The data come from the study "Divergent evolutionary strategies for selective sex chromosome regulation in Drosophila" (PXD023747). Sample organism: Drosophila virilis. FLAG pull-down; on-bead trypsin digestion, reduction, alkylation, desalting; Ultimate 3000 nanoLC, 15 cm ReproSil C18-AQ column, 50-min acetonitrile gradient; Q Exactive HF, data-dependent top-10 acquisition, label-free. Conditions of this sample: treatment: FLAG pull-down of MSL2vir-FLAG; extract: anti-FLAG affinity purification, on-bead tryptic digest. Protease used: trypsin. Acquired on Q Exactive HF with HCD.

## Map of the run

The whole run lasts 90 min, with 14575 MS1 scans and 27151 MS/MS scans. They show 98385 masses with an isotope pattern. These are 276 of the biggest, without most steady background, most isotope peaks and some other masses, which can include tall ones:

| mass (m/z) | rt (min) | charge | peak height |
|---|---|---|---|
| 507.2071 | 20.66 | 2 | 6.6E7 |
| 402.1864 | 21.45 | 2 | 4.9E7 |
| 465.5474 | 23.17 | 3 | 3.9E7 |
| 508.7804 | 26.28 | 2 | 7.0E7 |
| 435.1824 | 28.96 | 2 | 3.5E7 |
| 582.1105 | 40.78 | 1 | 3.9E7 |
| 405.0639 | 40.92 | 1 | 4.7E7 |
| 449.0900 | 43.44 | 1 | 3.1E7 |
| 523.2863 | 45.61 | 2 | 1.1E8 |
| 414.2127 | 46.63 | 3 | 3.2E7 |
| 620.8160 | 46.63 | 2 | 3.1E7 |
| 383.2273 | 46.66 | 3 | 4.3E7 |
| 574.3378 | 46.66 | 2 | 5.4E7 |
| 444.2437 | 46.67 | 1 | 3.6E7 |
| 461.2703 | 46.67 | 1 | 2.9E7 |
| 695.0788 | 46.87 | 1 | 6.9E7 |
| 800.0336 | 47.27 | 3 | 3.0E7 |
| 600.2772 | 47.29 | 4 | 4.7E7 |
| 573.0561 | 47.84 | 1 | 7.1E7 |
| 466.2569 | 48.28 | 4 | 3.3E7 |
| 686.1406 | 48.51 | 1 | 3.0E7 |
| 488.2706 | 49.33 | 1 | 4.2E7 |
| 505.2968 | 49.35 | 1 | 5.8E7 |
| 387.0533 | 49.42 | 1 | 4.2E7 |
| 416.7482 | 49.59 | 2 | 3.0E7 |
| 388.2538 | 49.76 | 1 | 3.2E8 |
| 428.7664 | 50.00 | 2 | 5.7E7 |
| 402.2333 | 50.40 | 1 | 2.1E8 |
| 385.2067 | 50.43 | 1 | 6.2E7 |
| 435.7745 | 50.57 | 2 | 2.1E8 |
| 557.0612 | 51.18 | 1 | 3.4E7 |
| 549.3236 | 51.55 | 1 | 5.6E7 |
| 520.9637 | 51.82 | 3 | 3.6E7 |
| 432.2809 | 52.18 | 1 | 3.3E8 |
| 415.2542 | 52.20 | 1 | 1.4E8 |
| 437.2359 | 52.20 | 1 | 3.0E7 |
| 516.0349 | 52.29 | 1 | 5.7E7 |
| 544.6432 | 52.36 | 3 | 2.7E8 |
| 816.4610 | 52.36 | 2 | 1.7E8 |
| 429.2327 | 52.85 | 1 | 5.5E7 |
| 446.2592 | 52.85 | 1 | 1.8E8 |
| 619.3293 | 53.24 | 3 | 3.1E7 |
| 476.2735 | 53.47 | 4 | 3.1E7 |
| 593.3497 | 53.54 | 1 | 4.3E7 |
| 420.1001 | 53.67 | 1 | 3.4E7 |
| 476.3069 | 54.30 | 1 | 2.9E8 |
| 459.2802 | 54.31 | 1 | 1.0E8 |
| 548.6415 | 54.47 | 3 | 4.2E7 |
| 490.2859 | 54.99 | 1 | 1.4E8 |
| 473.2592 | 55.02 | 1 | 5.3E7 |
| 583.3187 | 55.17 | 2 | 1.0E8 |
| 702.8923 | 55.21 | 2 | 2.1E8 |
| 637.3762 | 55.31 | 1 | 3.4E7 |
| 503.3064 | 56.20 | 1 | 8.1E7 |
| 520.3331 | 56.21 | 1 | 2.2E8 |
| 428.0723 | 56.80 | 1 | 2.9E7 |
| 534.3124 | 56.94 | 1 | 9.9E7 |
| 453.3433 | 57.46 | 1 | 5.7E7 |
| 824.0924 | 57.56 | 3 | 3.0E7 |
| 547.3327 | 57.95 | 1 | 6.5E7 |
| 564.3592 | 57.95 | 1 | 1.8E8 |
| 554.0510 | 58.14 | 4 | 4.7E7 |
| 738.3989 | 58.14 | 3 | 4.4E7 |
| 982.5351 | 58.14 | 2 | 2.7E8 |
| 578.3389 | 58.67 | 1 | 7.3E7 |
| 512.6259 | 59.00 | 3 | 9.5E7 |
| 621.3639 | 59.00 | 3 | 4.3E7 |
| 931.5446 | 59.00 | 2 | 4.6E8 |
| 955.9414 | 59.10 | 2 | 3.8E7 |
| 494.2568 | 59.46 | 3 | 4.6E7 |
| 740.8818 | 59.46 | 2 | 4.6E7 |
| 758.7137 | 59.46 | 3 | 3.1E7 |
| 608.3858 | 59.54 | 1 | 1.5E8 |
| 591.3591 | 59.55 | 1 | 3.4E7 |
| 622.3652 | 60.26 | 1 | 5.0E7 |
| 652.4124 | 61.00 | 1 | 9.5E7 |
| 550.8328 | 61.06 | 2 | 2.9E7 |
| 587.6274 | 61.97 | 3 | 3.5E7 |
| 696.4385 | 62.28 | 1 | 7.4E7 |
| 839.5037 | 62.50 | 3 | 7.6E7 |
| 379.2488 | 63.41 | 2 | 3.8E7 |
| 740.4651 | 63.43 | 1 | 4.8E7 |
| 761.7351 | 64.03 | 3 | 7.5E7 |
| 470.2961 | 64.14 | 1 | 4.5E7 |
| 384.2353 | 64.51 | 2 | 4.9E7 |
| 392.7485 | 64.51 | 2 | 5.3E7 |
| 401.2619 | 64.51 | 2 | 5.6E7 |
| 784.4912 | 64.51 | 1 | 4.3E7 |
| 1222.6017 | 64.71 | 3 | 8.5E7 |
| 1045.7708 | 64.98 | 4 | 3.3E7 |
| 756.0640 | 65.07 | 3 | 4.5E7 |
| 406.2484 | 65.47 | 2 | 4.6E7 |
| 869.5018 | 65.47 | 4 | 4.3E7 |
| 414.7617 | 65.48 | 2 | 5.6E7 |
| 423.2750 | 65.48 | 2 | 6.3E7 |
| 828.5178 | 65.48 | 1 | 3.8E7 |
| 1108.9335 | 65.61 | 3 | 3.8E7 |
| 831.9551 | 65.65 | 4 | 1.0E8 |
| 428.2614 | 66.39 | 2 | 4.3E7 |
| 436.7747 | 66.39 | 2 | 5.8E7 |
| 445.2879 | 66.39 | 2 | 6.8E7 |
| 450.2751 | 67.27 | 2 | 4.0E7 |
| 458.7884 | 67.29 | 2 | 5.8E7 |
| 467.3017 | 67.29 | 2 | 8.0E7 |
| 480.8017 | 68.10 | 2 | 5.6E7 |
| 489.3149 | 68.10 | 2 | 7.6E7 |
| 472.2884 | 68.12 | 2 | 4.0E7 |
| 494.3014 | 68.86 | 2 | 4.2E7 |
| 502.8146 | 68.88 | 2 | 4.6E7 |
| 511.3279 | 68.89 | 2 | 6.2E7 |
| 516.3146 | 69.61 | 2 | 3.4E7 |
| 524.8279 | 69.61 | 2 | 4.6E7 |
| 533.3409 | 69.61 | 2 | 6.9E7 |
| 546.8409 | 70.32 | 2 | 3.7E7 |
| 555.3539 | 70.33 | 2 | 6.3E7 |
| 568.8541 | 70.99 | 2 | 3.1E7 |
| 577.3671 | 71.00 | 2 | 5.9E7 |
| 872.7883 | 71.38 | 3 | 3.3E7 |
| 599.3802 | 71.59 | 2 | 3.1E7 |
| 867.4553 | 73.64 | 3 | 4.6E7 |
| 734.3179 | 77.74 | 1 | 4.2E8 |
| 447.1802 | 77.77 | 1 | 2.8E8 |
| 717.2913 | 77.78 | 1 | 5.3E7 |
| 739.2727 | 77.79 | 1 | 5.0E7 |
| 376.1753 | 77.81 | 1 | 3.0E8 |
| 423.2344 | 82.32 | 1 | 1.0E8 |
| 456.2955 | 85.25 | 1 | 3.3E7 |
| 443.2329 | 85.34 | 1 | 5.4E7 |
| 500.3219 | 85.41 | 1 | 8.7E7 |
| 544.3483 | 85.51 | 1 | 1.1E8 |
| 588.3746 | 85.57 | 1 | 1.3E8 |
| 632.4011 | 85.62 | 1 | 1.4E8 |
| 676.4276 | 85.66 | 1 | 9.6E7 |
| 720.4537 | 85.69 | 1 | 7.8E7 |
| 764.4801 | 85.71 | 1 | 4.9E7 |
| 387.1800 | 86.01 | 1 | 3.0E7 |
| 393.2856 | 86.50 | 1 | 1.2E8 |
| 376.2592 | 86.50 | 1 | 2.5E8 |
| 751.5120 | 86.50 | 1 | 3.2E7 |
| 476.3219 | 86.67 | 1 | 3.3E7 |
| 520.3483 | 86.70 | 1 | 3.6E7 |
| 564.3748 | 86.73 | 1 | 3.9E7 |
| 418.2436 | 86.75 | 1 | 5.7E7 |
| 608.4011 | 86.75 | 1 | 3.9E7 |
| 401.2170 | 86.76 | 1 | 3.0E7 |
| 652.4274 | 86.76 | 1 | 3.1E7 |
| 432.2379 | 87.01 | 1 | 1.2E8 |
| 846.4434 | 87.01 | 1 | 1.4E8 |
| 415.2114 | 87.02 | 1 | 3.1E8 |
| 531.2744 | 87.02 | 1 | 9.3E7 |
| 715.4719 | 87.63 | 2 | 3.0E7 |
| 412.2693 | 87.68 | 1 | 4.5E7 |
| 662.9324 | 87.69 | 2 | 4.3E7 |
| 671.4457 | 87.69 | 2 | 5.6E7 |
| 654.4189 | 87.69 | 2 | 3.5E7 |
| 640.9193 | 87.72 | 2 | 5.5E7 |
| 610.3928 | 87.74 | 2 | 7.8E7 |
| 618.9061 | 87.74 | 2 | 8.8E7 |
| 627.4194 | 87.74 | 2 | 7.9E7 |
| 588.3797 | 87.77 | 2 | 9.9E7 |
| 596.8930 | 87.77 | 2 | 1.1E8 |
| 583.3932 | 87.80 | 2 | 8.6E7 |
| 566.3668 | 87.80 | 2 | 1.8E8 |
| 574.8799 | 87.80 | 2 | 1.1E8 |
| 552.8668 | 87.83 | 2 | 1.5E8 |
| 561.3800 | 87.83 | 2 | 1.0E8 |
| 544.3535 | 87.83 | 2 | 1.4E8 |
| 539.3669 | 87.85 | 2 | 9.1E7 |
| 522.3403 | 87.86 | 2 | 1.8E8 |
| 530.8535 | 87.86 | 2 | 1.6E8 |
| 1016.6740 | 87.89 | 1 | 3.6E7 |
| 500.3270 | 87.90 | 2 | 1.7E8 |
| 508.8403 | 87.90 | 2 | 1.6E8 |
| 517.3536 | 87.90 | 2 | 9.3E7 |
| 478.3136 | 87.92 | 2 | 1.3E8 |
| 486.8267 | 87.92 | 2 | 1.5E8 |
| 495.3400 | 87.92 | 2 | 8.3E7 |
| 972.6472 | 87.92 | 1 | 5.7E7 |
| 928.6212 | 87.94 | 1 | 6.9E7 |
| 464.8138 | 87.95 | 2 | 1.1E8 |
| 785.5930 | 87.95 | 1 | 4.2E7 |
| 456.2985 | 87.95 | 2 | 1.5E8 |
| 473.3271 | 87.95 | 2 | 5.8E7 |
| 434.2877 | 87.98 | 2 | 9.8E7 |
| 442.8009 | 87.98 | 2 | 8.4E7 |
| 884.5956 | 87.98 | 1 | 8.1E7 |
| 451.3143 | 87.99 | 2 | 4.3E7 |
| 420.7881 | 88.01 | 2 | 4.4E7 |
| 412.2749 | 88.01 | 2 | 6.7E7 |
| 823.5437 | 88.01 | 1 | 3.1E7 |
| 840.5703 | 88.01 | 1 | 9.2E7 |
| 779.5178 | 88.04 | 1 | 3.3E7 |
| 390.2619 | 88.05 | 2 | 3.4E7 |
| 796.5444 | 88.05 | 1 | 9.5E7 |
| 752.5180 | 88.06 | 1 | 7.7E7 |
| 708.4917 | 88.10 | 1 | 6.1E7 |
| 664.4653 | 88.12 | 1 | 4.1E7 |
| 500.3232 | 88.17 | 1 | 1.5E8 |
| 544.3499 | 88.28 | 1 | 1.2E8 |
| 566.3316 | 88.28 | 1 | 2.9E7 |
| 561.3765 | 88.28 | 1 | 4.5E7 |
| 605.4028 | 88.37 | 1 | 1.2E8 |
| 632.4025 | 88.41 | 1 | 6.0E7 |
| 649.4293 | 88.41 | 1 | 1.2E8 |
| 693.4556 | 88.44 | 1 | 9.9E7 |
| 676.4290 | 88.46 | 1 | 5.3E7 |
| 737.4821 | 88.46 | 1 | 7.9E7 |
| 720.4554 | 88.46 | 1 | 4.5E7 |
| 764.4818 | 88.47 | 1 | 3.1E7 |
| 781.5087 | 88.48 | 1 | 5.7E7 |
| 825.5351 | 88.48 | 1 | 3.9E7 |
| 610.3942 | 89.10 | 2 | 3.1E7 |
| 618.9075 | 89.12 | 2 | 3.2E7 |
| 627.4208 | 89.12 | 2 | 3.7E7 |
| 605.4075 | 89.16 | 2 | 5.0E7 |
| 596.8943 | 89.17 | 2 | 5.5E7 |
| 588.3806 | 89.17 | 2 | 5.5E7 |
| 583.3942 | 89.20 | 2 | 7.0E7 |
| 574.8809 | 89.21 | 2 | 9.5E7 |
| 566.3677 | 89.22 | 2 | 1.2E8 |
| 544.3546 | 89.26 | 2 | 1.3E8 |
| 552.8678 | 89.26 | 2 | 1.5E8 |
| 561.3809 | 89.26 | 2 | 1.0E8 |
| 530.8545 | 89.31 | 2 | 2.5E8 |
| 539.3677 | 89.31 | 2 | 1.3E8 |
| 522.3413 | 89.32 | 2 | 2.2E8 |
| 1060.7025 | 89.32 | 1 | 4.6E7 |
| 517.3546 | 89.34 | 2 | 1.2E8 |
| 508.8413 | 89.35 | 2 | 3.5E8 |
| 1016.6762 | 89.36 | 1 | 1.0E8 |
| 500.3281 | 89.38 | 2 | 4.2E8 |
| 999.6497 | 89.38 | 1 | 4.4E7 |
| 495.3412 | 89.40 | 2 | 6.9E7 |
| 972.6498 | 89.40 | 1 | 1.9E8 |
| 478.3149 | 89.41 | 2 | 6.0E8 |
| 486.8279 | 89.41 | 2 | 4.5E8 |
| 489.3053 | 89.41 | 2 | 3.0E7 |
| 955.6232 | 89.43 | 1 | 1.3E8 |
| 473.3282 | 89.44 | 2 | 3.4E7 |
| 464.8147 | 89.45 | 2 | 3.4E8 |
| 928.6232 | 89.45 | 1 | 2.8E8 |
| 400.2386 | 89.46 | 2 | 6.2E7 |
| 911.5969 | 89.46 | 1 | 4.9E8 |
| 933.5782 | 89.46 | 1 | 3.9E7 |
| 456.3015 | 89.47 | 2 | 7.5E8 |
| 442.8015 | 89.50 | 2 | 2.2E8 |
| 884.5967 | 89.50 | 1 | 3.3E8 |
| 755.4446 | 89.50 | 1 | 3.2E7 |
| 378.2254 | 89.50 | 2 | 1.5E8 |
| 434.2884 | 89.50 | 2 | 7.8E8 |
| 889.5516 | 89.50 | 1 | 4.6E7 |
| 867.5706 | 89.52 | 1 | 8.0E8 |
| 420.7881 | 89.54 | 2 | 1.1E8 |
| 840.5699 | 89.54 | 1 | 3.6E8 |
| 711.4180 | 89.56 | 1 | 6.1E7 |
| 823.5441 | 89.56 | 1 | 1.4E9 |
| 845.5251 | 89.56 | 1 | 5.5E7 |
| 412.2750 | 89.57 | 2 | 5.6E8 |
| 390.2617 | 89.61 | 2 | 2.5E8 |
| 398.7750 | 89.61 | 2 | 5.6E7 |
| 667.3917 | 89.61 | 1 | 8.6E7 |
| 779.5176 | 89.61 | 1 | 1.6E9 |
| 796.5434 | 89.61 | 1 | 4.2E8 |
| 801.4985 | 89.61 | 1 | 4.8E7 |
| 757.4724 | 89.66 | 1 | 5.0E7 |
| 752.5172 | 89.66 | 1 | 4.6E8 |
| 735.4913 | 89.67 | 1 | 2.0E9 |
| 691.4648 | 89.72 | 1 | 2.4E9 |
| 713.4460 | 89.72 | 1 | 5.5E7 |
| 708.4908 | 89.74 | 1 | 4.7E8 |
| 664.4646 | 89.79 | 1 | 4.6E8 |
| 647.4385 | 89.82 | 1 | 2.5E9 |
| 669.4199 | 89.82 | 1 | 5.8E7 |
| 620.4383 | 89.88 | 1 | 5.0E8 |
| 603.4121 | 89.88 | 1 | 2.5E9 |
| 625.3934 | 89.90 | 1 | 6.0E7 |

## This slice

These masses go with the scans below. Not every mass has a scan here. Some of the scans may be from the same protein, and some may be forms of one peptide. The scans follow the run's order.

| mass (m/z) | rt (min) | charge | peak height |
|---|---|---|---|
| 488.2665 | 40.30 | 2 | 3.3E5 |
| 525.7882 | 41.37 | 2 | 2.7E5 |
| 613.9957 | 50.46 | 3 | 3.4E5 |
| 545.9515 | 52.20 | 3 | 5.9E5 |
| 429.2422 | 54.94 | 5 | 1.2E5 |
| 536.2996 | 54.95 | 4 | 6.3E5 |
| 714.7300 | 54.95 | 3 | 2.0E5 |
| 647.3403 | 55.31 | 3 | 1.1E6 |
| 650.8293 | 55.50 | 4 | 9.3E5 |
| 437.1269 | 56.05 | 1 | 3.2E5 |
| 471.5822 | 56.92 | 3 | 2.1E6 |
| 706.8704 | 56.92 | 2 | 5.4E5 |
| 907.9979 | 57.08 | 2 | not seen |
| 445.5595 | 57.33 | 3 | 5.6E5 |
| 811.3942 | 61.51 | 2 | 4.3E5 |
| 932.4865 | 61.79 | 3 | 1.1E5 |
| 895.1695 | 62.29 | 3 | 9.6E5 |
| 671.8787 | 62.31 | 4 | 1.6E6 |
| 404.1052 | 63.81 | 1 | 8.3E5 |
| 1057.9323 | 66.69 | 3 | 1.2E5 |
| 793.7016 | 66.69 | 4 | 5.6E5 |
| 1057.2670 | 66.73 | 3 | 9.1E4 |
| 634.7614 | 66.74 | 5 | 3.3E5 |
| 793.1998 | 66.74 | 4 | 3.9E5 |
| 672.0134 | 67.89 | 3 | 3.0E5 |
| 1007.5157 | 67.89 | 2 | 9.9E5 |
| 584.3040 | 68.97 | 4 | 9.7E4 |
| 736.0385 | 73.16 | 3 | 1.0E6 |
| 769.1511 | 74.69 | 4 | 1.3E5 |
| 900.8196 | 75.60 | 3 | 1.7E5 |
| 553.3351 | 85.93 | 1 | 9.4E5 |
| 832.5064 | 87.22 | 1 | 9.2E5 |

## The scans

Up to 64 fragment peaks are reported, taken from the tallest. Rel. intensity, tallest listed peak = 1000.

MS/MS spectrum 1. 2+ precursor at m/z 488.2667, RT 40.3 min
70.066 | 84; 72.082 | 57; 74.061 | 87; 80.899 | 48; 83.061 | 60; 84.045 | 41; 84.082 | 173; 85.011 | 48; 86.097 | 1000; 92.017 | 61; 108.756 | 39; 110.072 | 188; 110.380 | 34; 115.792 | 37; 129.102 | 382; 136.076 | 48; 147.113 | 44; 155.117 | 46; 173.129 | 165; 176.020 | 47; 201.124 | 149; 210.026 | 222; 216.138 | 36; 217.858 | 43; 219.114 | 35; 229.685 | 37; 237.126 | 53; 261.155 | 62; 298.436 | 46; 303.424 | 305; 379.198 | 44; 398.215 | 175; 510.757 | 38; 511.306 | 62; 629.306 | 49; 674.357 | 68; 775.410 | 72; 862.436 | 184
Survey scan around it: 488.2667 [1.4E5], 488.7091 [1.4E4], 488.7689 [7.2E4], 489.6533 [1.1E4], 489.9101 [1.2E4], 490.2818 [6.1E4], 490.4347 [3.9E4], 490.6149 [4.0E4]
Labelled peaks: 147.11 = y1+ +K | 261.16 = y2+ +N | 398.22 = y3+ +H | 511.31 = y4+ +L | 674.36 = y5+ +Y | 775.41 = y6+ +T | 862.44 = y7+ +S | 201.12 = b2+ +LS | 129.10 = y1-H2O+ | 379.20 = y6-H2O++ | 173.13 = a2+ | 74.06 = Imm-T | 84.08 = Imm-K-NH3 | 86.10 = Imm-L/I | 110.07 = Imm-H | 136.08 = Imm-Y
Proposed sequence: LSTYLHNK (confident)
From: Nucleolar protein 56 (Dvir\GJ22835, B4LXU2)

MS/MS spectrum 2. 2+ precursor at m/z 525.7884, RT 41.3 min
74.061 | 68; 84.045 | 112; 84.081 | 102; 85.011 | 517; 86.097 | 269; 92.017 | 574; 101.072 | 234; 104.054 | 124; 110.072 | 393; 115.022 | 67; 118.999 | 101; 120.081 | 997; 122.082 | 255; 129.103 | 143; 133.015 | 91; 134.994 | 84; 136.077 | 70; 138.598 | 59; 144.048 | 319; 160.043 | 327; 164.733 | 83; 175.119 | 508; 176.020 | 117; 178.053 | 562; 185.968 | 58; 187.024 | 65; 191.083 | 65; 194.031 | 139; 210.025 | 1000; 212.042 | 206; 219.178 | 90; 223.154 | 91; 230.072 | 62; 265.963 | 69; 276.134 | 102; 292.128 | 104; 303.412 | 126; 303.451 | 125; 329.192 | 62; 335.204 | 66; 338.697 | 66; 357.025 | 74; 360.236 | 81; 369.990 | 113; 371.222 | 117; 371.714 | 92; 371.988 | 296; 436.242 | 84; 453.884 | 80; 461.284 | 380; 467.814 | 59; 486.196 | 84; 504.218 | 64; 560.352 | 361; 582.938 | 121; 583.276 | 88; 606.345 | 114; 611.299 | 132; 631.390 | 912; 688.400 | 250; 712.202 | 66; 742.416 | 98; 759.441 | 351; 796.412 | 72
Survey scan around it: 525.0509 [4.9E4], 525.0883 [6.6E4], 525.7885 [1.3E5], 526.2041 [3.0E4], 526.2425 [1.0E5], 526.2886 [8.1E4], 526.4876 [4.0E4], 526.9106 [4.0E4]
Labelled peaks: 175.12 = y1+ +R | 360.24 = y3+ +GK | 461.28 = y4+ +T | 560.35 = y5+ +V | 631.39 = y6+ +A | 759.44 = y7+ +Q | 292.13 = b3+ +SGF | 742.42 = y7-NH3+ | 371.22 = y7-H2O++ | 371.71 = y7-NH3++ | 74.06 = Imm-T | 84.05 = Imm-Q-NH3 | 84.08 = Imm-K-NH3 | 101.07 = Imm-Q | 120.08 = Imm-F
Proposed sequence: SGFQAVTGKR (confident)
From: Eukaryotic translation initiation factor 2 subunit 2 (Dvir\GJ13811, B4LGP4)

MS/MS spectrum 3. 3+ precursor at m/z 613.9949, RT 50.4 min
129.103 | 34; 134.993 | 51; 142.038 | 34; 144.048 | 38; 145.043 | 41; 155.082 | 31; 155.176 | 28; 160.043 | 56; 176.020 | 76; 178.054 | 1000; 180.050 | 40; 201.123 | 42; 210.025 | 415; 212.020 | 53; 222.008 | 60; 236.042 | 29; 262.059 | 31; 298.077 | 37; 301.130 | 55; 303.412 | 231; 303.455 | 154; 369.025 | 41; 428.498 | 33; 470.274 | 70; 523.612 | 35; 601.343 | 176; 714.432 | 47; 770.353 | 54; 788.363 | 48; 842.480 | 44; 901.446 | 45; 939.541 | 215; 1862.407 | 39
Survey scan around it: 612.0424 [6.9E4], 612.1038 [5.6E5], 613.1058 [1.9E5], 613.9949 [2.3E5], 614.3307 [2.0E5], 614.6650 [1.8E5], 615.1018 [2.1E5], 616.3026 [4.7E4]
Labelled peaks: 601.34 = y6+ | 714.43 = y7+ +I | 842.48 = y9+ +GA | 939.54 = y10+ +P | 470.27 = y10++ | 301.13 = b2+ +YH | 788.36 = b7+ | 901.45 = b8+ +L | 770.35 = b7-H2O+
Proposed sequence: YHETGSILPGAIGGSKPR (fairly confident)
From: Paired domain-containing protein (Dvir\GJ22751, B4LYP2)

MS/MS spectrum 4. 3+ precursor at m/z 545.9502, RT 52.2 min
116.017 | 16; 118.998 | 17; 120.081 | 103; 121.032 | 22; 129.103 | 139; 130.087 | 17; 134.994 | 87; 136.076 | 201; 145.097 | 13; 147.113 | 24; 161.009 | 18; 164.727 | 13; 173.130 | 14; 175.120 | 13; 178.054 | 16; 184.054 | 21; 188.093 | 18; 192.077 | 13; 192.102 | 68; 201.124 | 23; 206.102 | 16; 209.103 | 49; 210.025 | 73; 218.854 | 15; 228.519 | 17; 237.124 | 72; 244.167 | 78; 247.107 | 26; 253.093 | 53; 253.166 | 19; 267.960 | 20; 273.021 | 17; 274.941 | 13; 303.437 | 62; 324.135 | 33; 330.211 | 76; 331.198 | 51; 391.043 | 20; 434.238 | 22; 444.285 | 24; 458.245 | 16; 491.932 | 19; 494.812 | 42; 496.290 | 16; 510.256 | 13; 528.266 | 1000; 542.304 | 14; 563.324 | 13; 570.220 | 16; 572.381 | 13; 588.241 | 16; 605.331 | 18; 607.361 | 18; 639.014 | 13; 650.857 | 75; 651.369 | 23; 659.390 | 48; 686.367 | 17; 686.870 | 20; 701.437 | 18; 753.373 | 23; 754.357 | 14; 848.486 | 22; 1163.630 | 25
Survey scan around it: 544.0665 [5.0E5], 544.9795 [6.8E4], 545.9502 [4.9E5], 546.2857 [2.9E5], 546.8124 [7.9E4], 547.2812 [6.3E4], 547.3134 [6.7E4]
Labelled peaks: 147.11 = y1+ +K | 244.17 = y2+ +P | 331.20 = y3+ +S | 444.29 = y4+ +L | 572.38 = y5+ +K | 848.49 = y7+ +FE | 1163.63 = y10+ +DIS | 650.86 = y11++ +H | 434.24 = y11+++ | 686.37 = y12++ +A | 588.24 = b5+ | 129.10 = y1-H2O+ | 130.09 = y1-NH3+ | 247.11 = b2-H2O+ | 570.22 = b5-H2O+ | 237.12 = a2+ | 120.08 = Imm-F | 136.08 = Imm-Y | 686.87 = y12++ isotope
Proposed sequence: YTAHDISFEKLSPK (confident)
From: 60S ribosomal protein L27 (Dvir\GJ10202, B4M4N7)

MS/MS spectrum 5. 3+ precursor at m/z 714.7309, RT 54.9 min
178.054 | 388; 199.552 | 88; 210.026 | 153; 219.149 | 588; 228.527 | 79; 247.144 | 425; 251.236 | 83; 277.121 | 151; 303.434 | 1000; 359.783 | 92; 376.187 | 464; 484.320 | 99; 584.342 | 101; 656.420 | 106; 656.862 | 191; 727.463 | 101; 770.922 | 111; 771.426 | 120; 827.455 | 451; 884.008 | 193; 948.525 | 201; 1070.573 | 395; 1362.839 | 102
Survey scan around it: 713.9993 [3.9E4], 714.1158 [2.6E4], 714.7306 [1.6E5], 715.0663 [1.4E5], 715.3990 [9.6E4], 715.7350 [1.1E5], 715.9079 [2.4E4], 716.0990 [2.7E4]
Labelled peaks: 656.42 = y6+ | 727.46 = y7+ +A | 1070.57 = y10+ +PDM | 656.86 = y12++ +KN | 770.92 = y14++ +LD | 827.46 = y15++ +I | 884.01 = y16++ +I | 948.53 = y17++ +E | 247.14 = b2+ +VF | 376.19 = b3+ +E | 584.34 = b5-H2O+ | 219.15 = a2+ | 277.12 = int. FE | 771.43 = y14++ isotope
Proposed sequence: VFEIILDKNPDMAAGRKPK (fairly confident)
From: Eukaryotic translation initiation factor 2 subunit 2 (Dvir\GJ13811, B4LGP4)

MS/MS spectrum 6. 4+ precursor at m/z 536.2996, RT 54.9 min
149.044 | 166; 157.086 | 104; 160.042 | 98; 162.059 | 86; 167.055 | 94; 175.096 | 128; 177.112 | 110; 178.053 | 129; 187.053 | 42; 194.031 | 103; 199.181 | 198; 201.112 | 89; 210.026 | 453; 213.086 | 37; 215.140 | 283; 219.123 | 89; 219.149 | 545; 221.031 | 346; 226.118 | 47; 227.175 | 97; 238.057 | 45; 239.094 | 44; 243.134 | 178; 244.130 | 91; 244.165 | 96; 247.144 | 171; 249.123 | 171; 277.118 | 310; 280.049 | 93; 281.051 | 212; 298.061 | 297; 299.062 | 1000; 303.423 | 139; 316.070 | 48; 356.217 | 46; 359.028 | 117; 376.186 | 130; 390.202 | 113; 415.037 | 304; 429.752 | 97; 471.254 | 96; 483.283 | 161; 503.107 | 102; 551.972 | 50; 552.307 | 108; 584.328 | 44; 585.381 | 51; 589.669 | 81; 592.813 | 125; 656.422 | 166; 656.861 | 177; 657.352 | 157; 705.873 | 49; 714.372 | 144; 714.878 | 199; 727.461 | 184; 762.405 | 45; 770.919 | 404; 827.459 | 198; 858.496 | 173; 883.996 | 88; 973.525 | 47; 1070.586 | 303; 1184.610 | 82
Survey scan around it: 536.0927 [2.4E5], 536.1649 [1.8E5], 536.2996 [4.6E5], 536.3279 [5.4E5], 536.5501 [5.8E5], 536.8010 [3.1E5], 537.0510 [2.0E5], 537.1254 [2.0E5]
Same neutral mass as scan 5, at another charge and at about the same time. Shared peaks include scan 5's b3+, y6+, y7+, y10+, y12++, y14++, y15++ and y16++.
Labelled peaks: 244.17 = y2+ +PK | 585.38 = y5+ +GRK | 656.42 = y6+ +A | 727.46 = y7+ +A | 858.50 = y8+ +M | 429.75 = y8++ | 973.53 = y9+ +D | 1070.59 = y10+ +P | 1184.61 = y11+ +N | 592.81 = y11++ | 656.86 = y12++ +K | 714.37 = y13++ +D | 770.92 = y14++ +L | 827.46 = y15++ +I | 551.97 = y15+++ | 884.00 = y16++ +I | 589.67 = y16+++ | 247.14 = b2+ +VF | 376.19 = b3+ +E | 762.41 = y14-NH3++ | 219.15 = a2+ | 356.22 = int. EII | 390.20 = int. FEI | 471.25 = int. LDKN | 714.88 = y13++ isotope
Proposed sequence: VFEIILDKNPDMAAGRKPK (confident)
From: Eukaryotic translation initiation factor 2 subunit 2 (Dvir\GJ13811, B4LGP4)

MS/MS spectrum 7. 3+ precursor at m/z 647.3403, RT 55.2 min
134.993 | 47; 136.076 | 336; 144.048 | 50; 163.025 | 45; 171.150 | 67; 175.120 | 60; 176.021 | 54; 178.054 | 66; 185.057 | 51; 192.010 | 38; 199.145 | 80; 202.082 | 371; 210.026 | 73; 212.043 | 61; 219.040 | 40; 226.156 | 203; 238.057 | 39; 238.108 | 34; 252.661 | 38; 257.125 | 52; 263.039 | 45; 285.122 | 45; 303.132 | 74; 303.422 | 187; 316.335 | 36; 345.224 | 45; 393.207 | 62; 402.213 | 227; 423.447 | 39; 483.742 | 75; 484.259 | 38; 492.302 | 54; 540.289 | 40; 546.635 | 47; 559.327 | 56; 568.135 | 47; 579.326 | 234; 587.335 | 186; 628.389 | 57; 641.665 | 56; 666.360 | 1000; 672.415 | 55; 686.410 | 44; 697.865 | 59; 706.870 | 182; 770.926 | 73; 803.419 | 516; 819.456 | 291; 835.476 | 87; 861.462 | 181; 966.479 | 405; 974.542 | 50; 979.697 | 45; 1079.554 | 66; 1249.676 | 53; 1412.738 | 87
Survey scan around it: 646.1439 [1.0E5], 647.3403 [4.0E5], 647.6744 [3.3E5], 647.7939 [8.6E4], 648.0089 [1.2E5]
Labelled peaks: 175.12 = y1+ +R | 345.22 = y3+ +IG | 492.30 = y4+ +F | 579.33 = y5+ +S | 666.36 = y6+ +S | 803.42 = y7+ +H | 402.21 = y7++ | 966.48 = y8+ +Y | 483.74 = y8++ | 1079.55 = y9+ +I | 540.29 = y9++ | 1249.68 = y11+ +GL | 1412.74 = y12+ +Y | 706.87 = y12++ | 770.93 = y13++ +K | 819.46 = y14++ +P | 546.64 = y14+++ | 202.08 = b2+ +SN | 303.13 = b3+ +T | 861.46 = b8+ | 974.54 = b9+ +I | 393.21 = y7-H2O++ | 697.87 = y12-H2O++ | 185.06 = b2-NH3+ | 285.12 = b3-H2O+ | 641.67 = precursor-NH3+++ | 226.16 = int. PK | 559.33 = int. PKYGL | 672.42 = int. PKYGLI | 136.08 = Imm-Y
Proposed sequence: SNTPKYGLIYHSSFIGR (confident)
From: Nucleolar protein 56 (Dvir\GJ22835, B4LXU2)

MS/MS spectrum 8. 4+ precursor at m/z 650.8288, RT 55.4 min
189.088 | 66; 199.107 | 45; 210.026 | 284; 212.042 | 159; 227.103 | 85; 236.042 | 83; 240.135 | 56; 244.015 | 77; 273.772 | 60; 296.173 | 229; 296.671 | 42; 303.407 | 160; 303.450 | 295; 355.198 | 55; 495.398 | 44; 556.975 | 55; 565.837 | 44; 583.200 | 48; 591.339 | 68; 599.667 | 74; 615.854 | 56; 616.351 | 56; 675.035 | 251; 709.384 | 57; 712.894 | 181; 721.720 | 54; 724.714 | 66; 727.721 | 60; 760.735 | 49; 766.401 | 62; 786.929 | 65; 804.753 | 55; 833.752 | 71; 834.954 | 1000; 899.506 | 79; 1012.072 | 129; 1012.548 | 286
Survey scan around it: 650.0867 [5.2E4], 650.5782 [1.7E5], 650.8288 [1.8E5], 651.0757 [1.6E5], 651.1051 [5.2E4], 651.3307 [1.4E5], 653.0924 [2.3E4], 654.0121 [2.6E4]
Labelled peaks: 591.34 = y4+ | 296.17 = y4++ | 615.85 = y11++ | 712.89 = y13++ +GH | 834.95 = y15++ +PF | 556.98 = y15+++ | 599.67 = y16+++ +K | 675.04 = y18+++ +PE | 727.72 = y20+++ +GT | 189.09 = b2+ +TS | 199.11 = int. TP | 227.10 = int. PE | 355.20 = int. PEK | 616.35 = y11++ isotope
Proposed sequence: TSDDGTPEKPFGHALVAGIDRYPR picked at isotope +1 (fairly confident)
From: 60S ribosomal protein L27 (Dvir\GJ10202, B4M4N7)

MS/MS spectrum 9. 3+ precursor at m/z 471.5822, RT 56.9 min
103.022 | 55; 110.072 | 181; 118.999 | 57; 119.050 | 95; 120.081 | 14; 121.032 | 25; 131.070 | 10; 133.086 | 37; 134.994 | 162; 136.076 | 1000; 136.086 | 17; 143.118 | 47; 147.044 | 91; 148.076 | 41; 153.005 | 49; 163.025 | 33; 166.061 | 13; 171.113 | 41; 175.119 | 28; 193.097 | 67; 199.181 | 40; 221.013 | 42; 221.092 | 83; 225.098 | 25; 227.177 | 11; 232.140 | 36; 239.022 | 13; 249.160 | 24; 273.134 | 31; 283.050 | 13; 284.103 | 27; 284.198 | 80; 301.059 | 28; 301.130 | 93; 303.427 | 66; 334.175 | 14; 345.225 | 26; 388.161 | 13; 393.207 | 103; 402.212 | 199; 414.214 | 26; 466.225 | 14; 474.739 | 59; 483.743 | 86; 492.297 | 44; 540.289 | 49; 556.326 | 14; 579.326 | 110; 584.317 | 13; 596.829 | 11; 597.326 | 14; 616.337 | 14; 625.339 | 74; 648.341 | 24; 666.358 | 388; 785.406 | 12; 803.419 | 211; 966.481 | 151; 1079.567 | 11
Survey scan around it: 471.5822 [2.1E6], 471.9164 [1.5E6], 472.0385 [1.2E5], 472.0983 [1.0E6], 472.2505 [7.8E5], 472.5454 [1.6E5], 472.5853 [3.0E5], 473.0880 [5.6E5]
Compared with scan 7, the neutral mass is about 527.27 Da lighter. Shared peaks include scan 7's y5+, y6+, y7+, y7++, y8+, y8++, y9+ and y9++.
Labelled peaks: 175.12 = y1+ +R | 232.14 = y2+ +G | 345.23 = y3+ +I | 492.30 = y4+ +F | 579.33 = y5+ +S | 666.36 = y6+ +S | 803.42 = y7+ +H | 402.21 = y7++ | 966.48 = y8+ +Y | 483.74 = y8++ | 1079.57 = y9+ +I | 540.29 = y9++ | 596.83 = y10++ +L | 625.34 = y11++ +G | 221.09 = b2+ +YG | 334.18 = b3+ +L | 785.41 = y7-H2O+ | 393.21 = y7-H2O++ | 474.74 = y8-H2O++ | 616.34 = y11-H2O++ | 193.10 = a2+ | 143.12 = int. GL-CO | 171.11 = int. GL | 199.18 = int. LI-CO | 225.10 = int. HS | 227.18 = int. LI | 273.13 = int. YH-CO | 284.20 = int. GLI | 301.13 = int. YH | 388.16 = int. YHS | 414.21 = int. IYH | 110.07 = Imm-H | 120.08 = Imm-F | 136.08 = Imm-Y | 597.33 = y10++ isotope
Proposed sequence: YGLIYHSSFIGR (confident)
From: Nucleolar protein 56 (Dvir\GJ22835, B4LXU2)

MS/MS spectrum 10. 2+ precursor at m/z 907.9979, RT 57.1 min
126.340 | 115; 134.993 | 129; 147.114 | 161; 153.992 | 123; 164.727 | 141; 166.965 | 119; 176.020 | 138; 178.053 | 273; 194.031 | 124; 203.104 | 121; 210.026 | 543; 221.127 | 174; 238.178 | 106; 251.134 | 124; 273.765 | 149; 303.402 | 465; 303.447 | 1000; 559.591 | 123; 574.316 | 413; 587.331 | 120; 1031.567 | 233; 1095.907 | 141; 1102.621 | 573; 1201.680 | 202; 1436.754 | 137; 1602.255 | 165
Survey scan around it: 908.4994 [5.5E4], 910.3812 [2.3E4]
Labelled peaks: 147.11 = y1+ +K | 574.32 = y6+ | 1031.57 = y11+ | 1102.62 = y12+ +A | 1201.68 = y13+ +V | 203.10 = b2+ +TT
Proposed sequence: TTTNPVVATVVSAPTSAAK (fairly confident)
From: Uncharacterized protein, isoform C (Dvir\GJ20389, A0A0Q9W497)

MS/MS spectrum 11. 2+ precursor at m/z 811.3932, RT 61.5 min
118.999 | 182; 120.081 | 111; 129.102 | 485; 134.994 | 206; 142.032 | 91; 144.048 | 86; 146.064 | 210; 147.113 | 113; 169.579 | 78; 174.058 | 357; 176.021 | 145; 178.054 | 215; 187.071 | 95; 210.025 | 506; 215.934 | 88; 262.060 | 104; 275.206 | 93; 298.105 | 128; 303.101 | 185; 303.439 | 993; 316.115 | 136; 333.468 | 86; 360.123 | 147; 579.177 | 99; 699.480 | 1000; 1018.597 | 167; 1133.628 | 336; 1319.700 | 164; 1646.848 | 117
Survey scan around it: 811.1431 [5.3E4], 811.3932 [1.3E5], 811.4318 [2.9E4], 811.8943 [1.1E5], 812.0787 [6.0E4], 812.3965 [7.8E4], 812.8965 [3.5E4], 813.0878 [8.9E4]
Labelled peaks: 147.11 = y1+ +K | 275.21 = y2+ +K | 699.48 = y6+ | 1018.60 = y9+ +GFD | 1133.63 = y10+ +D | 1319.70 = y12+ +GE | 174.06 = b1+ +(ac)-M | 303.10 = b2+ +E | 360.12 = b3+ +G | 129.10 = y1-H2O+ | 146.06 = a1+ | 187.07 = int. EG | 298.11 = int. EGE-H2O | 316.12 = int. EGE | 120.08 = Imm-F
Proposed sequence: (ac)-MEGEDGFDPTLLKK (confident)
From: Eukaryotic translation initiation factor 2 subunit 2 (Dvir\GJ13811, B4LGP4)

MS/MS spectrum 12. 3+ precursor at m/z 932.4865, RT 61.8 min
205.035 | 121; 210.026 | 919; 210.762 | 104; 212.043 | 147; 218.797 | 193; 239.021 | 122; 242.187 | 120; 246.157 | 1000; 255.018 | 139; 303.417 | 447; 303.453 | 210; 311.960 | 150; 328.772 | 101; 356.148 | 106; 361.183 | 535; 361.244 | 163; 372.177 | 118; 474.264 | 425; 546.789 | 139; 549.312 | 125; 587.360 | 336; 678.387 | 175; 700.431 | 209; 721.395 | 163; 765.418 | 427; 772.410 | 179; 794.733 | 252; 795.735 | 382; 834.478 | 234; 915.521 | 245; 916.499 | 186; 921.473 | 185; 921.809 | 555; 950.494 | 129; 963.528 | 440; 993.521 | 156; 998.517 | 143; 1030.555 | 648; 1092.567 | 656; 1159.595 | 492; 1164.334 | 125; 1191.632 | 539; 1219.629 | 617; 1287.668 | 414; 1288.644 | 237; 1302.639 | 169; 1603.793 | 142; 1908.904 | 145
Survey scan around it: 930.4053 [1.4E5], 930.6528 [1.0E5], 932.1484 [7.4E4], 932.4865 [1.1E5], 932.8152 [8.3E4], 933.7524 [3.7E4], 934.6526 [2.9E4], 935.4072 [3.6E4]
Labelled peaks: 246.16 = y2+ +AR | 361.18 = y3+ +D | 474.26 = y4+ +L | 587.36 = y5+ +L | 700.43 = y6+ +L | 915.52 = y8+ +SQ | 1030.56 = y9+ +D | 1159.60 = y10+ +E | 1287.67 = y11+ +Q | 1603.79 = y14+ +STQ | 549.31 = b5+ | 721.40 = b7+ +TA | 834.48 = b8+ +L | 963.53 = b9+ +E | 1092.57 = b10+ +E | 546.79 = b10++ | 1191.63 = b11+ +V | 372.18 = int. LEE
Proposed sequence: LLAHNTALEEVSTQQEDSQLLLDAR picked at isotope +1 (confident)
From: Uncharacterized protein, isoform A (Dvir\GJ17334, B4LUL4)

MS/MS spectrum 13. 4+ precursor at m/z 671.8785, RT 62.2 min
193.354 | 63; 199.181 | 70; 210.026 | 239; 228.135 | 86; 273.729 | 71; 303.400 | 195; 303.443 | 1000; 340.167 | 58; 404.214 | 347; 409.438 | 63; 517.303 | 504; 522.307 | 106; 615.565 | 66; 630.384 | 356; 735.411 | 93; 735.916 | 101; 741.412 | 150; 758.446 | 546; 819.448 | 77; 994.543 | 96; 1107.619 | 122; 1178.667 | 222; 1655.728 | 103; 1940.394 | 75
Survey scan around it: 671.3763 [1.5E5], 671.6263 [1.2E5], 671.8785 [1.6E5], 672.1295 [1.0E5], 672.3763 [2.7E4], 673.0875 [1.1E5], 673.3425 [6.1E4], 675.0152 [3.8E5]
Labelled peaks: 404.21 = y4+ | 517.30 = y5+ +L | 630.38 = y6+ +I | 758.45 = y7+ +Q | 522.31 = b5+ | 994.54 = b10+ | 1107.62 = b11+ +L | 1178.67 = b12+ +A | 735.41 = b14++ +KY | 819.45 = b16++ +PA | 741.41 = y7-NH3+ | 199.18 = a2+ | 228.14 = int. NL | 735.92 = b14++ isotope
Proposed sequence: LISHAGSLTNLAKYPASTVQILGAEK picked at isotope +2 (fairly confident)
From: Nucleolar protein 56 (Dvir\GJ22835, B4LXU2)

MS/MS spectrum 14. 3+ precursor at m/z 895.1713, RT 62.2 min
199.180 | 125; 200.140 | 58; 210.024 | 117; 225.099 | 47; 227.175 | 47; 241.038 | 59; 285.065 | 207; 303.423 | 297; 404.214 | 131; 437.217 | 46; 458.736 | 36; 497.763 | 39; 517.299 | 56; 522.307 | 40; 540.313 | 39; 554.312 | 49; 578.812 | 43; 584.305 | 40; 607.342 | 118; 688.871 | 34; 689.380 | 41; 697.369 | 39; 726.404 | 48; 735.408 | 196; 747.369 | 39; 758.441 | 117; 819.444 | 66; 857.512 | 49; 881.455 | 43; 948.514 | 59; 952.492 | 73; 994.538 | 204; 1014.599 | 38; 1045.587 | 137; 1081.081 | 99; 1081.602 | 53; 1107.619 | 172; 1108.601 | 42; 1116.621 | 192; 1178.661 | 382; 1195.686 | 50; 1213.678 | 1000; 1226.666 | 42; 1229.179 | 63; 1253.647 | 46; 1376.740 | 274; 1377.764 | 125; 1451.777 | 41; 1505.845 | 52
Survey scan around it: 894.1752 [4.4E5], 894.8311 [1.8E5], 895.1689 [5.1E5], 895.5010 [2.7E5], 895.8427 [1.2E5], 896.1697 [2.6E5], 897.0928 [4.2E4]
Labelled peaks: 404.21 = y4+ | 517.30 = y5+ +L | 758.44 = y7+ +QI | 857.51 = y8+ +V | 1045.59 = y10+ +ST | 1116.62 = y11+ +A | 1213.68 = y12+ +P | 607.34 = y12++ | 1376.74 = y13+ +Y | 688.87 = y13++ | 1081.08 = y21++ | 227.18 = b2+ +LI | 522.31 = b5+ +SHA | 994.54 = b10+ | 497.76 = b10++ | 1107.62 = b11+ +L | 554.31 = b11++ | 1178.66 = b12+ +A | 735.41 = b14++ +KY | 819.44 = b16++ +PA | 1195.69 = y12-H2O+ | 1451.78 = b14-H2O+ | 726.40 = b14-H2O++ | 199.18 = a2+ | 200.14 = int. AK | 225.10 = int. SH | 584.31 = int. PASTVQ
Proposed sequence: LISHAGSLTNLAKYPASTVQILGAEK picked at isotope +1 (confident)
From: Nucleolar protein 56 (Dvir\GJ22835, B4LXU2)

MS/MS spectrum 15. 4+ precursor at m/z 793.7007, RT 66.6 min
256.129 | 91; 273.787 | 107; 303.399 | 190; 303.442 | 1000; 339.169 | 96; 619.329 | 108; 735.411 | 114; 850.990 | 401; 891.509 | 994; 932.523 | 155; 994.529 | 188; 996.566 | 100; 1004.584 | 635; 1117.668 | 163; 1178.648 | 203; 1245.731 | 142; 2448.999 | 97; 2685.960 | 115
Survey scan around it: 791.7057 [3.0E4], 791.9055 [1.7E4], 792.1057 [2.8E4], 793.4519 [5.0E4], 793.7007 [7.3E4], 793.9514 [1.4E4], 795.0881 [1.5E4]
Labelled peaks: 891.51 = y8+ | 1004.58 = y9+ +L | 1117.67 = y10+ +I | 1245.73 = y11+ +Q | 850.99 = y16++ | 932.52 = y17++ +Y | 996.57 = y18++ +K | 994.53 = b10+ | 1178.65 = b12+ +LA | 735.41 = b14++ +KY | 256.13 = int. PAS
Proposed sequence: LISHAGSLTNLAKYPASTVQILGAEKALFR picked at isotope +2 (fairly confident)
From: Nucleolar protein 56 (Dvir\GJ22835, B4LXU2)

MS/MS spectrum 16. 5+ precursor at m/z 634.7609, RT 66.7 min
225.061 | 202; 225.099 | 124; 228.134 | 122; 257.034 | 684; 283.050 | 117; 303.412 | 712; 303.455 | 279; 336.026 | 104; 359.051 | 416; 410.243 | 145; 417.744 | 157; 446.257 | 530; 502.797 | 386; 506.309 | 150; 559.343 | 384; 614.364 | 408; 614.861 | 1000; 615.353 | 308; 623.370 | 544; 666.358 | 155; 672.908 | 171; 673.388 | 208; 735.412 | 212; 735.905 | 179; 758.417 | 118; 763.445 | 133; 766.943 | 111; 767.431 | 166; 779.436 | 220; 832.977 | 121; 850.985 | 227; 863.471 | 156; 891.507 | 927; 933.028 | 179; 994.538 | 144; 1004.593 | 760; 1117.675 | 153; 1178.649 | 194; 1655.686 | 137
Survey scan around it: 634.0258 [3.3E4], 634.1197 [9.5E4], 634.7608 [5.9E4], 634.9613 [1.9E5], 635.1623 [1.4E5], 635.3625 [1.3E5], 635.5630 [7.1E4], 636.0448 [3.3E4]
Labelled peaks: 506.31 = y4+ | 763.45 = y6+ +EK | 417.74 = y7++ +A | 891.51 = y8+ +G | 446.26 = y8++ | 1004.59 = y9+ +L | 502.80 = y9++ | 1117.68 = y10+ +I | 559.34 = y10++ | 623.37 = y11++ +Q | 672.91 = y12++ +V | 766.94 = y14++ +ST | 850.99 = y16++ +PA | 666.36 = b7+ | 779.44 = b8+ +L | 994.54 = b10+ +TN | 1178.65 = b12+ +LA | 735.41 = b14++ +KY | 614.36 = y11-H2O++ | 614.86 = y11-NH3++ | 758.42 = y14-NH3++ | 225.10 = int. SH | 228.13 = int. NL
Proposed sequence: LISHAGSLTNLAKYPASTVQILGAEKALFR (fairly confident)
From: Nucleolar protein 56 (Dvir\GJ22835, B4LXU2)

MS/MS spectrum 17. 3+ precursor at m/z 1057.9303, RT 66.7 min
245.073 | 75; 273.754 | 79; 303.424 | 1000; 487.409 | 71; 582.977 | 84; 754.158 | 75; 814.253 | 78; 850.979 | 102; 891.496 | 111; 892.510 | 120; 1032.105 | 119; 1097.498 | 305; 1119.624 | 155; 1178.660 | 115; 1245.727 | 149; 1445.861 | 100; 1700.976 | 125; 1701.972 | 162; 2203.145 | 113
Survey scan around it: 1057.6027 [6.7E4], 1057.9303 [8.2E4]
Labelled peaks: 891.50 = y8+ | 1245.73 = y11+ +QIL | 1445.86 = y13+ +TV | 1700.98 = y16+ +PAS | 850.98 = y16++ | 1032.11 = y19++ +AKY | 1178.66 = b12+ | 1701.97 = y16+ isotope
Proposed sequence: LISHAGSLTNLAKYPASTVQILGAEKALFR picked at isotope +2 (tentative)
From: Nucleolar protein 56 (Dvir\GJ22835, B4LXU2), if the peptide is right

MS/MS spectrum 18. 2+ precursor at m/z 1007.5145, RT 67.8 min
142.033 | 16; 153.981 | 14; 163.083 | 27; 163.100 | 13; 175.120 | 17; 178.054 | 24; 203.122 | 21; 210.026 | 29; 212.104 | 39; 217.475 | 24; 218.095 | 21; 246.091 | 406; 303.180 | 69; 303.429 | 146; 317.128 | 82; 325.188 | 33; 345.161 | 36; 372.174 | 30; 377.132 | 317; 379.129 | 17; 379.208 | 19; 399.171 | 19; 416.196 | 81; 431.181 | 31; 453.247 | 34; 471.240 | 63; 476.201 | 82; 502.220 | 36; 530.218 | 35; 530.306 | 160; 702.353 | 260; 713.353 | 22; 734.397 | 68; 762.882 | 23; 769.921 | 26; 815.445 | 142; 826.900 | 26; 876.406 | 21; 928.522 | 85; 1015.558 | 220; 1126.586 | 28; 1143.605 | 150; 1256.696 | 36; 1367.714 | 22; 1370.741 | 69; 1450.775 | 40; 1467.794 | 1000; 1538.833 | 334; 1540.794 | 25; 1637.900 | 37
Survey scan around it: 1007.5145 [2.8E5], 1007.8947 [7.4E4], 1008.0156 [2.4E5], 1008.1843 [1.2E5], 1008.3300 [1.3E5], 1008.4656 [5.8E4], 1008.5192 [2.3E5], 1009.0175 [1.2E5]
Labelled peaks: 175.12 = y1+ +R | 303.18 = y3+ +GA | 530.31 = y5+ +QV | 702.35 = y7+ +GD | 815.45 = y8+ +I | 928.52 = y9+ +L | 1015.56 = y10+ +S | 1143.61 = y11+ +Q | 1256.70 = y12+ +L | 1370.74 = y13+ +N | 1467.79 = y14+ +P | 734.40 = y14++ | 1538.83 = y15+ +A | 769.92 = y15++ | 1637.90 = y16+ +V | 246.09 = b2+ +MN | 377.13 = b3+ +M | 476.20 = b4+ +V | 1126.59 = y11-NH3+ | 1450.78 = y14-NH3+ | 218.10 = a2+ | 212.10 = int. PN | 325.19 = int. PNL | 345.16 = int. NMV | 416.20 = int. NMVA | 453.25 = int. PNLQ
Proposed sequence: MNMVAPNLQSLIGDQVGAR (confident)
From: Nucleolar protein 56 (Dvir\GJ22835, B4LXU2)

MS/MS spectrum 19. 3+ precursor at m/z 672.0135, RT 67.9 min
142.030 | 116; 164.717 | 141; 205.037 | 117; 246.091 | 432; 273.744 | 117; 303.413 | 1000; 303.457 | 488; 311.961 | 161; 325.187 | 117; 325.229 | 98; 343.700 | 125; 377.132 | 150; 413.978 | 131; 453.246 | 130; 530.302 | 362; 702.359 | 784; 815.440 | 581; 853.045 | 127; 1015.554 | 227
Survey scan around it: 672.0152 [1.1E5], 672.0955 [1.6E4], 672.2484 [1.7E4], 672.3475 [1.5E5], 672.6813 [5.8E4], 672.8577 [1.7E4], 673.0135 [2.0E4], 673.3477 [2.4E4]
Same neutral mass as scan 18, in a different charge state and at about the same time. Recurring here: scan 18's b2+, b3+, y5+, y7+, y8+ and y10+.
Labelled peaks: 530.30 = y5+ | 702.36 = y7+ +GD | 815.44 = y8+ +I | 1015.55 = y10+ +SL | 246.09 = b2+ +MN | 377.13 = b3+ +M | 325.19 = int. PNL | 453.25 = int. PNLQ
Proposed sequence: MNMVAPNLQSLIGDQVGAR (fairly confident)
From: Nucleolar protein 56 (Dvir\GJ22835, B4LXU2)

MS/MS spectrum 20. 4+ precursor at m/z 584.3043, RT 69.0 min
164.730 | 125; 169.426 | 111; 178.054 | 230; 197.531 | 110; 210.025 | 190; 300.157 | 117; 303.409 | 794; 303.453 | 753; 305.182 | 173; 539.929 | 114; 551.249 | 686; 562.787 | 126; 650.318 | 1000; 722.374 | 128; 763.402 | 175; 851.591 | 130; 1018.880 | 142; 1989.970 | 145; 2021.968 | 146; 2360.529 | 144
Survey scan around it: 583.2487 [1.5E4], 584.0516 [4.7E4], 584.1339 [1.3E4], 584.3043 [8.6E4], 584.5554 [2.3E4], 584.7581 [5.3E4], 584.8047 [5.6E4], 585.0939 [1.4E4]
Labelled peaks: 305.18 = y3+ +SAK | 551.25 = y5+ +MD | 650.32 = y6+ +V | 763.40 = y7+ +I
Proposed sequence: KDLTQDKLEELEQIVMDSAK picked at isotope +1 (tentative)
From: Nucleolar protein 56 (Dvir\GJ22835, B4LXU2), if the peptide is right

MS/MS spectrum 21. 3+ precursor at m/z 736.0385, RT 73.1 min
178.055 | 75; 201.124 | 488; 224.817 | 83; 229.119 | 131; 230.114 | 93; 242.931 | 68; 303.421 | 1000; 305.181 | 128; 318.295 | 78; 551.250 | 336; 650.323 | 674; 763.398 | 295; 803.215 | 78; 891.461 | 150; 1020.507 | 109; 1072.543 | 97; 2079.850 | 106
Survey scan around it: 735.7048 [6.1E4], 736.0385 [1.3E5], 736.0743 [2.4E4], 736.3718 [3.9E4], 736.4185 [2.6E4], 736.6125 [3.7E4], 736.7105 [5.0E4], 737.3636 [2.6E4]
Labelled peaks: 305.18 = y3+ +SAK | 551.25 = y5+ +MD | 650.32 = y6+ +V | 763.40 = y7+ +I | 891.46 = y8+ +Q | 1020.51 = y9+ +E | 229.12 = b2+ +DL | 201.12 = a2+ | 230.11 = int. TQ
Proposed sequence: DLTQDKLEELEQIVMDSAK picked at isotope +1 (fairly confident)
From: Nucleolar protein 56 (Dvir\GJ22835, B4LXU2)

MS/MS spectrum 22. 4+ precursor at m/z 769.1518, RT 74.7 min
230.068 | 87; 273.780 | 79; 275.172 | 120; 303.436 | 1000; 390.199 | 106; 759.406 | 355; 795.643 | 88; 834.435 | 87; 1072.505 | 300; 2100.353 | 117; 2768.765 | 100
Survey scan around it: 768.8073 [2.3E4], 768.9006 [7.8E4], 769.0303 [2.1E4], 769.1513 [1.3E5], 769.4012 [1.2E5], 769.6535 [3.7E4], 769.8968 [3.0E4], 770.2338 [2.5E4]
Labelled peaks: 275.17 = y3+ +AGK | 390.20 = y4+ +D | 759.41 = y15++ | 1072.51 = b9+
Proposed sequence: DLTQDKLEELEQIVMDSAKAQAIIDAGK picked at isotope +1 (tentative)
From: Nucleolar protein 56 (Dvir\GJ22835, B4LXU2), if the peptide is right

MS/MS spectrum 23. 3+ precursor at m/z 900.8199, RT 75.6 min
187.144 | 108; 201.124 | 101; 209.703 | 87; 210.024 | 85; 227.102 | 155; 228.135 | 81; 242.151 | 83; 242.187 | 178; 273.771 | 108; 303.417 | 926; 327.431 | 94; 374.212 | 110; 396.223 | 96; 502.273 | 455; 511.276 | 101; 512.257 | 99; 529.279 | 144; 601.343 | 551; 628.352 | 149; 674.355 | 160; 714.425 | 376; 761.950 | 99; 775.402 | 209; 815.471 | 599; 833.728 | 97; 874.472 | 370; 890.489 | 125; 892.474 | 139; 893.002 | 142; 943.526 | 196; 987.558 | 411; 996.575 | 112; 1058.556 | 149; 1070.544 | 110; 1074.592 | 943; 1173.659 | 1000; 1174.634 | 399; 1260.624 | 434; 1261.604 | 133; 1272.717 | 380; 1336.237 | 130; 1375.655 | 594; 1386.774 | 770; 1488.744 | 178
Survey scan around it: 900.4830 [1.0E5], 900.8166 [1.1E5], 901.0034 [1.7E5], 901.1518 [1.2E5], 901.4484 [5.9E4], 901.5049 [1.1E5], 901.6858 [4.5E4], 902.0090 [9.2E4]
Labelled peaks: 374.21 = y3+ +QAR | 502.27 = y4+ +Q | 601.34 = y5+ +V | 714.43 = y6+ +L | 815.47 = y7+ +T | 943.53 = y8+ +Q | 1058.56 = y9+ +D | 1260.62 = y11+ +SD | 1375.66 = y12+ +D | 1488.74 = y13+ +L
Proposed sequence: QKLWSLLQTLLDSDDQTLVQQAR picked at isotope +1 (fairly confident)
From: Uncharacterized protein, isoform A (Dvir\GJ17334, B4LUL4)

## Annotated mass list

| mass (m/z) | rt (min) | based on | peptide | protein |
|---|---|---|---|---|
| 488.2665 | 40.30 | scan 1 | LSTYLHNK | Nucleolar protein 56 (B4LXU2) |
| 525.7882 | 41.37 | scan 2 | SGFQAVTGKR | Eukaryotic translation initiation factor 2 subunit 2 (B4LGP4) |
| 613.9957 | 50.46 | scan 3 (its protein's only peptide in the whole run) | YHETGSILPGAIGGSKPR | Paired domain-containing protein (B4LYP2) (rests on one peptide) |
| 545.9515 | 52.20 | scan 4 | YTAHDISFEKLSPK | 60S ribosomal protein L27 (B4M4N7) |
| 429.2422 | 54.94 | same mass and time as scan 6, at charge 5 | VFEIILDKNPDMAAGRKPK | Eukaryotic translation initiation factor 2 subunit 2 (B4LGP4) |
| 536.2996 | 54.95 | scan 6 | VFEIILDKNPDMAAGRKPK | Eukaryotic translation initiation factor 2 subunit 2 (B4LGP4) |
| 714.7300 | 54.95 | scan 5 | VFEIILDKNPDMAAGRKPK | Eukaryotic translation initiation factor 2 subunit 2 (B4LGP4) |
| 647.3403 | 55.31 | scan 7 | SNTPKYGLIYHSSFIGR | Nucleolar protein 56 (B4LXU2) |
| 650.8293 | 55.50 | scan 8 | TSDDGTPEKPFGHALVAGIDRYPR picked at isotope +1 | 60S ribosomal protein L27 (B4M4N7) |
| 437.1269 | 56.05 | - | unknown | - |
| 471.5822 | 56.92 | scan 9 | YGLIYHSSFIGR | Nucleolar protein 56 (B4LXU2) |
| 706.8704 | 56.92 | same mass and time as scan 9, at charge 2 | YGLIYHSSFIGR | Nucleolar protein 56 (B4LXU2) |
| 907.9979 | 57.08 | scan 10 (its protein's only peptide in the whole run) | TTTNPVVATVVSAPTSAAK | Uncharacterized protein, isoform C (A0A0Q9W497) (rests on one peptide) |
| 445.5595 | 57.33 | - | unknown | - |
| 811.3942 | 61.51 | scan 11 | (ac)-MEGEDGFDPTLLKK | Eukaryotic translation initiation factor 2 subunit 2 (B4LGP4) |
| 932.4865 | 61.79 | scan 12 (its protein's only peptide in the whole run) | LLAHNTALEEVSTQQEDSQLLLDAR picked at isotope +1 | Uncharacterized protein, isoform A (B4LUL4) (rests on one peptide) |
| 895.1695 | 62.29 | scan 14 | LISHAGSLTNLAKYPASTVQILGAEK picked at isotope +1 | Nucleolar protein 56 (B4LXU2) |
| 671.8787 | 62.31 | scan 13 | LISHAGSLTNLAKYPASTVQILGAEK picked at isotope +2 | Nucleolar protein 56 (B4LXU2) |
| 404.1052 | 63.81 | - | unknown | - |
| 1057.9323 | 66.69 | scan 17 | LISHAGSLTNLAKYPASTVQILGAEKALFR picked at isotope +2 (uncertain) | Nucleolar protein 56 (B4LXU2), if the peptide is right |
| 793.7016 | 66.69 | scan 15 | LISHAGSLTNLAKYPASTVQILGAEKALFR picked at isotope +2 | Nucleolar protein 56 (B4LXU2) |
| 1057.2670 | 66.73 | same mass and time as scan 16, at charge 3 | LISHAGSLTNLAKYPASTVQILGAEKALFR | Nucleolar protein 56 (B4LXU2) |
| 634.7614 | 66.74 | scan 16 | LISHAGSLTNLAKYPASTVQILGAEKALFR | Nucleolar protein 56 (B4LXU2) |
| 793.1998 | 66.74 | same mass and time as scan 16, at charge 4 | LISHAGSLTNLAKYPASTVQILGAEKALFR | Nucleolar protein 56 (B4LXU2) |
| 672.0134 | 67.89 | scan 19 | MNMVAPNLQSLIGDQVGAR | Nucleolar protein 56 (B4LXU2) |
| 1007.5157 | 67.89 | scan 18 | MNMVAPNLQSLIGDQVGAR | Nucleolar protein 56 (B4LXU2) |
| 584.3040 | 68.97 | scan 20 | KDLTQDKLEELEQIVMDSAK picked at isotope +1 (uncertain) | Nucleolar protein 56 (B4LXU2), if the peptide is right |
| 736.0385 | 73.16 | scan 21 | DLTQDKLEELEQIVMDSAK picked at isotope +1 | Nucleolar protein 56 (B4LXU2) |
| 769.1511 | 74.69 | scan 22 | DLTQDKLEELEQIVMDSAKAQAIIDAGK picked at isotope +1 (uncertain) | Nucleolar protein 56 (B4LXU2), if the peptide is right |
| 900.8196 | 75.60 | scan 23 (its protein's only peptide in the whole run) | QKLWSLLQTLLDSDDQTLVQQAR picked at isotope +1 | Uncharacterized protein, isoform A (B4LUL4) (rests on one peptide) |
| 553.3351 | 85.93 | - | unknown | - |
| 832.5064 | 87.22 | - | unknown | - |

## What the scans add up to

- Scans 1, 7, 9, 13, 14, 15, 16, 18, 19 and 21: 7 peptides of Nucleolar protein 56 (Dvir\GJ22835, B4LXU2). These scans cover residues 223-241, 282-338 and 344-360 of its 498 residues. Scans 17, 20 and 22 may belong here too.
- Scans 2, 5, 6 and 11: 3 peptides of Eukaryotic translation initiation factor 2 subunit 2 (Dvir\GJ13811, B4LGP4). These scans cover residues 1-14, 163-181 and 296-305 of its 313 residues.
- Scans 4 and 8: 2 peptides of 60S ribosomal protein L27 (Dvir\GJ10202, B4M4N7). These scans cover residues 28-51 and 85-98 of its 135 residues.
- Scans 12 and 23: 2 peptides of Uncharacterized protein, isoform A (Dvir\GJ17334, B4LUL4). These scans cover residues 577-599 and 1035-1059 of its 1072 residues.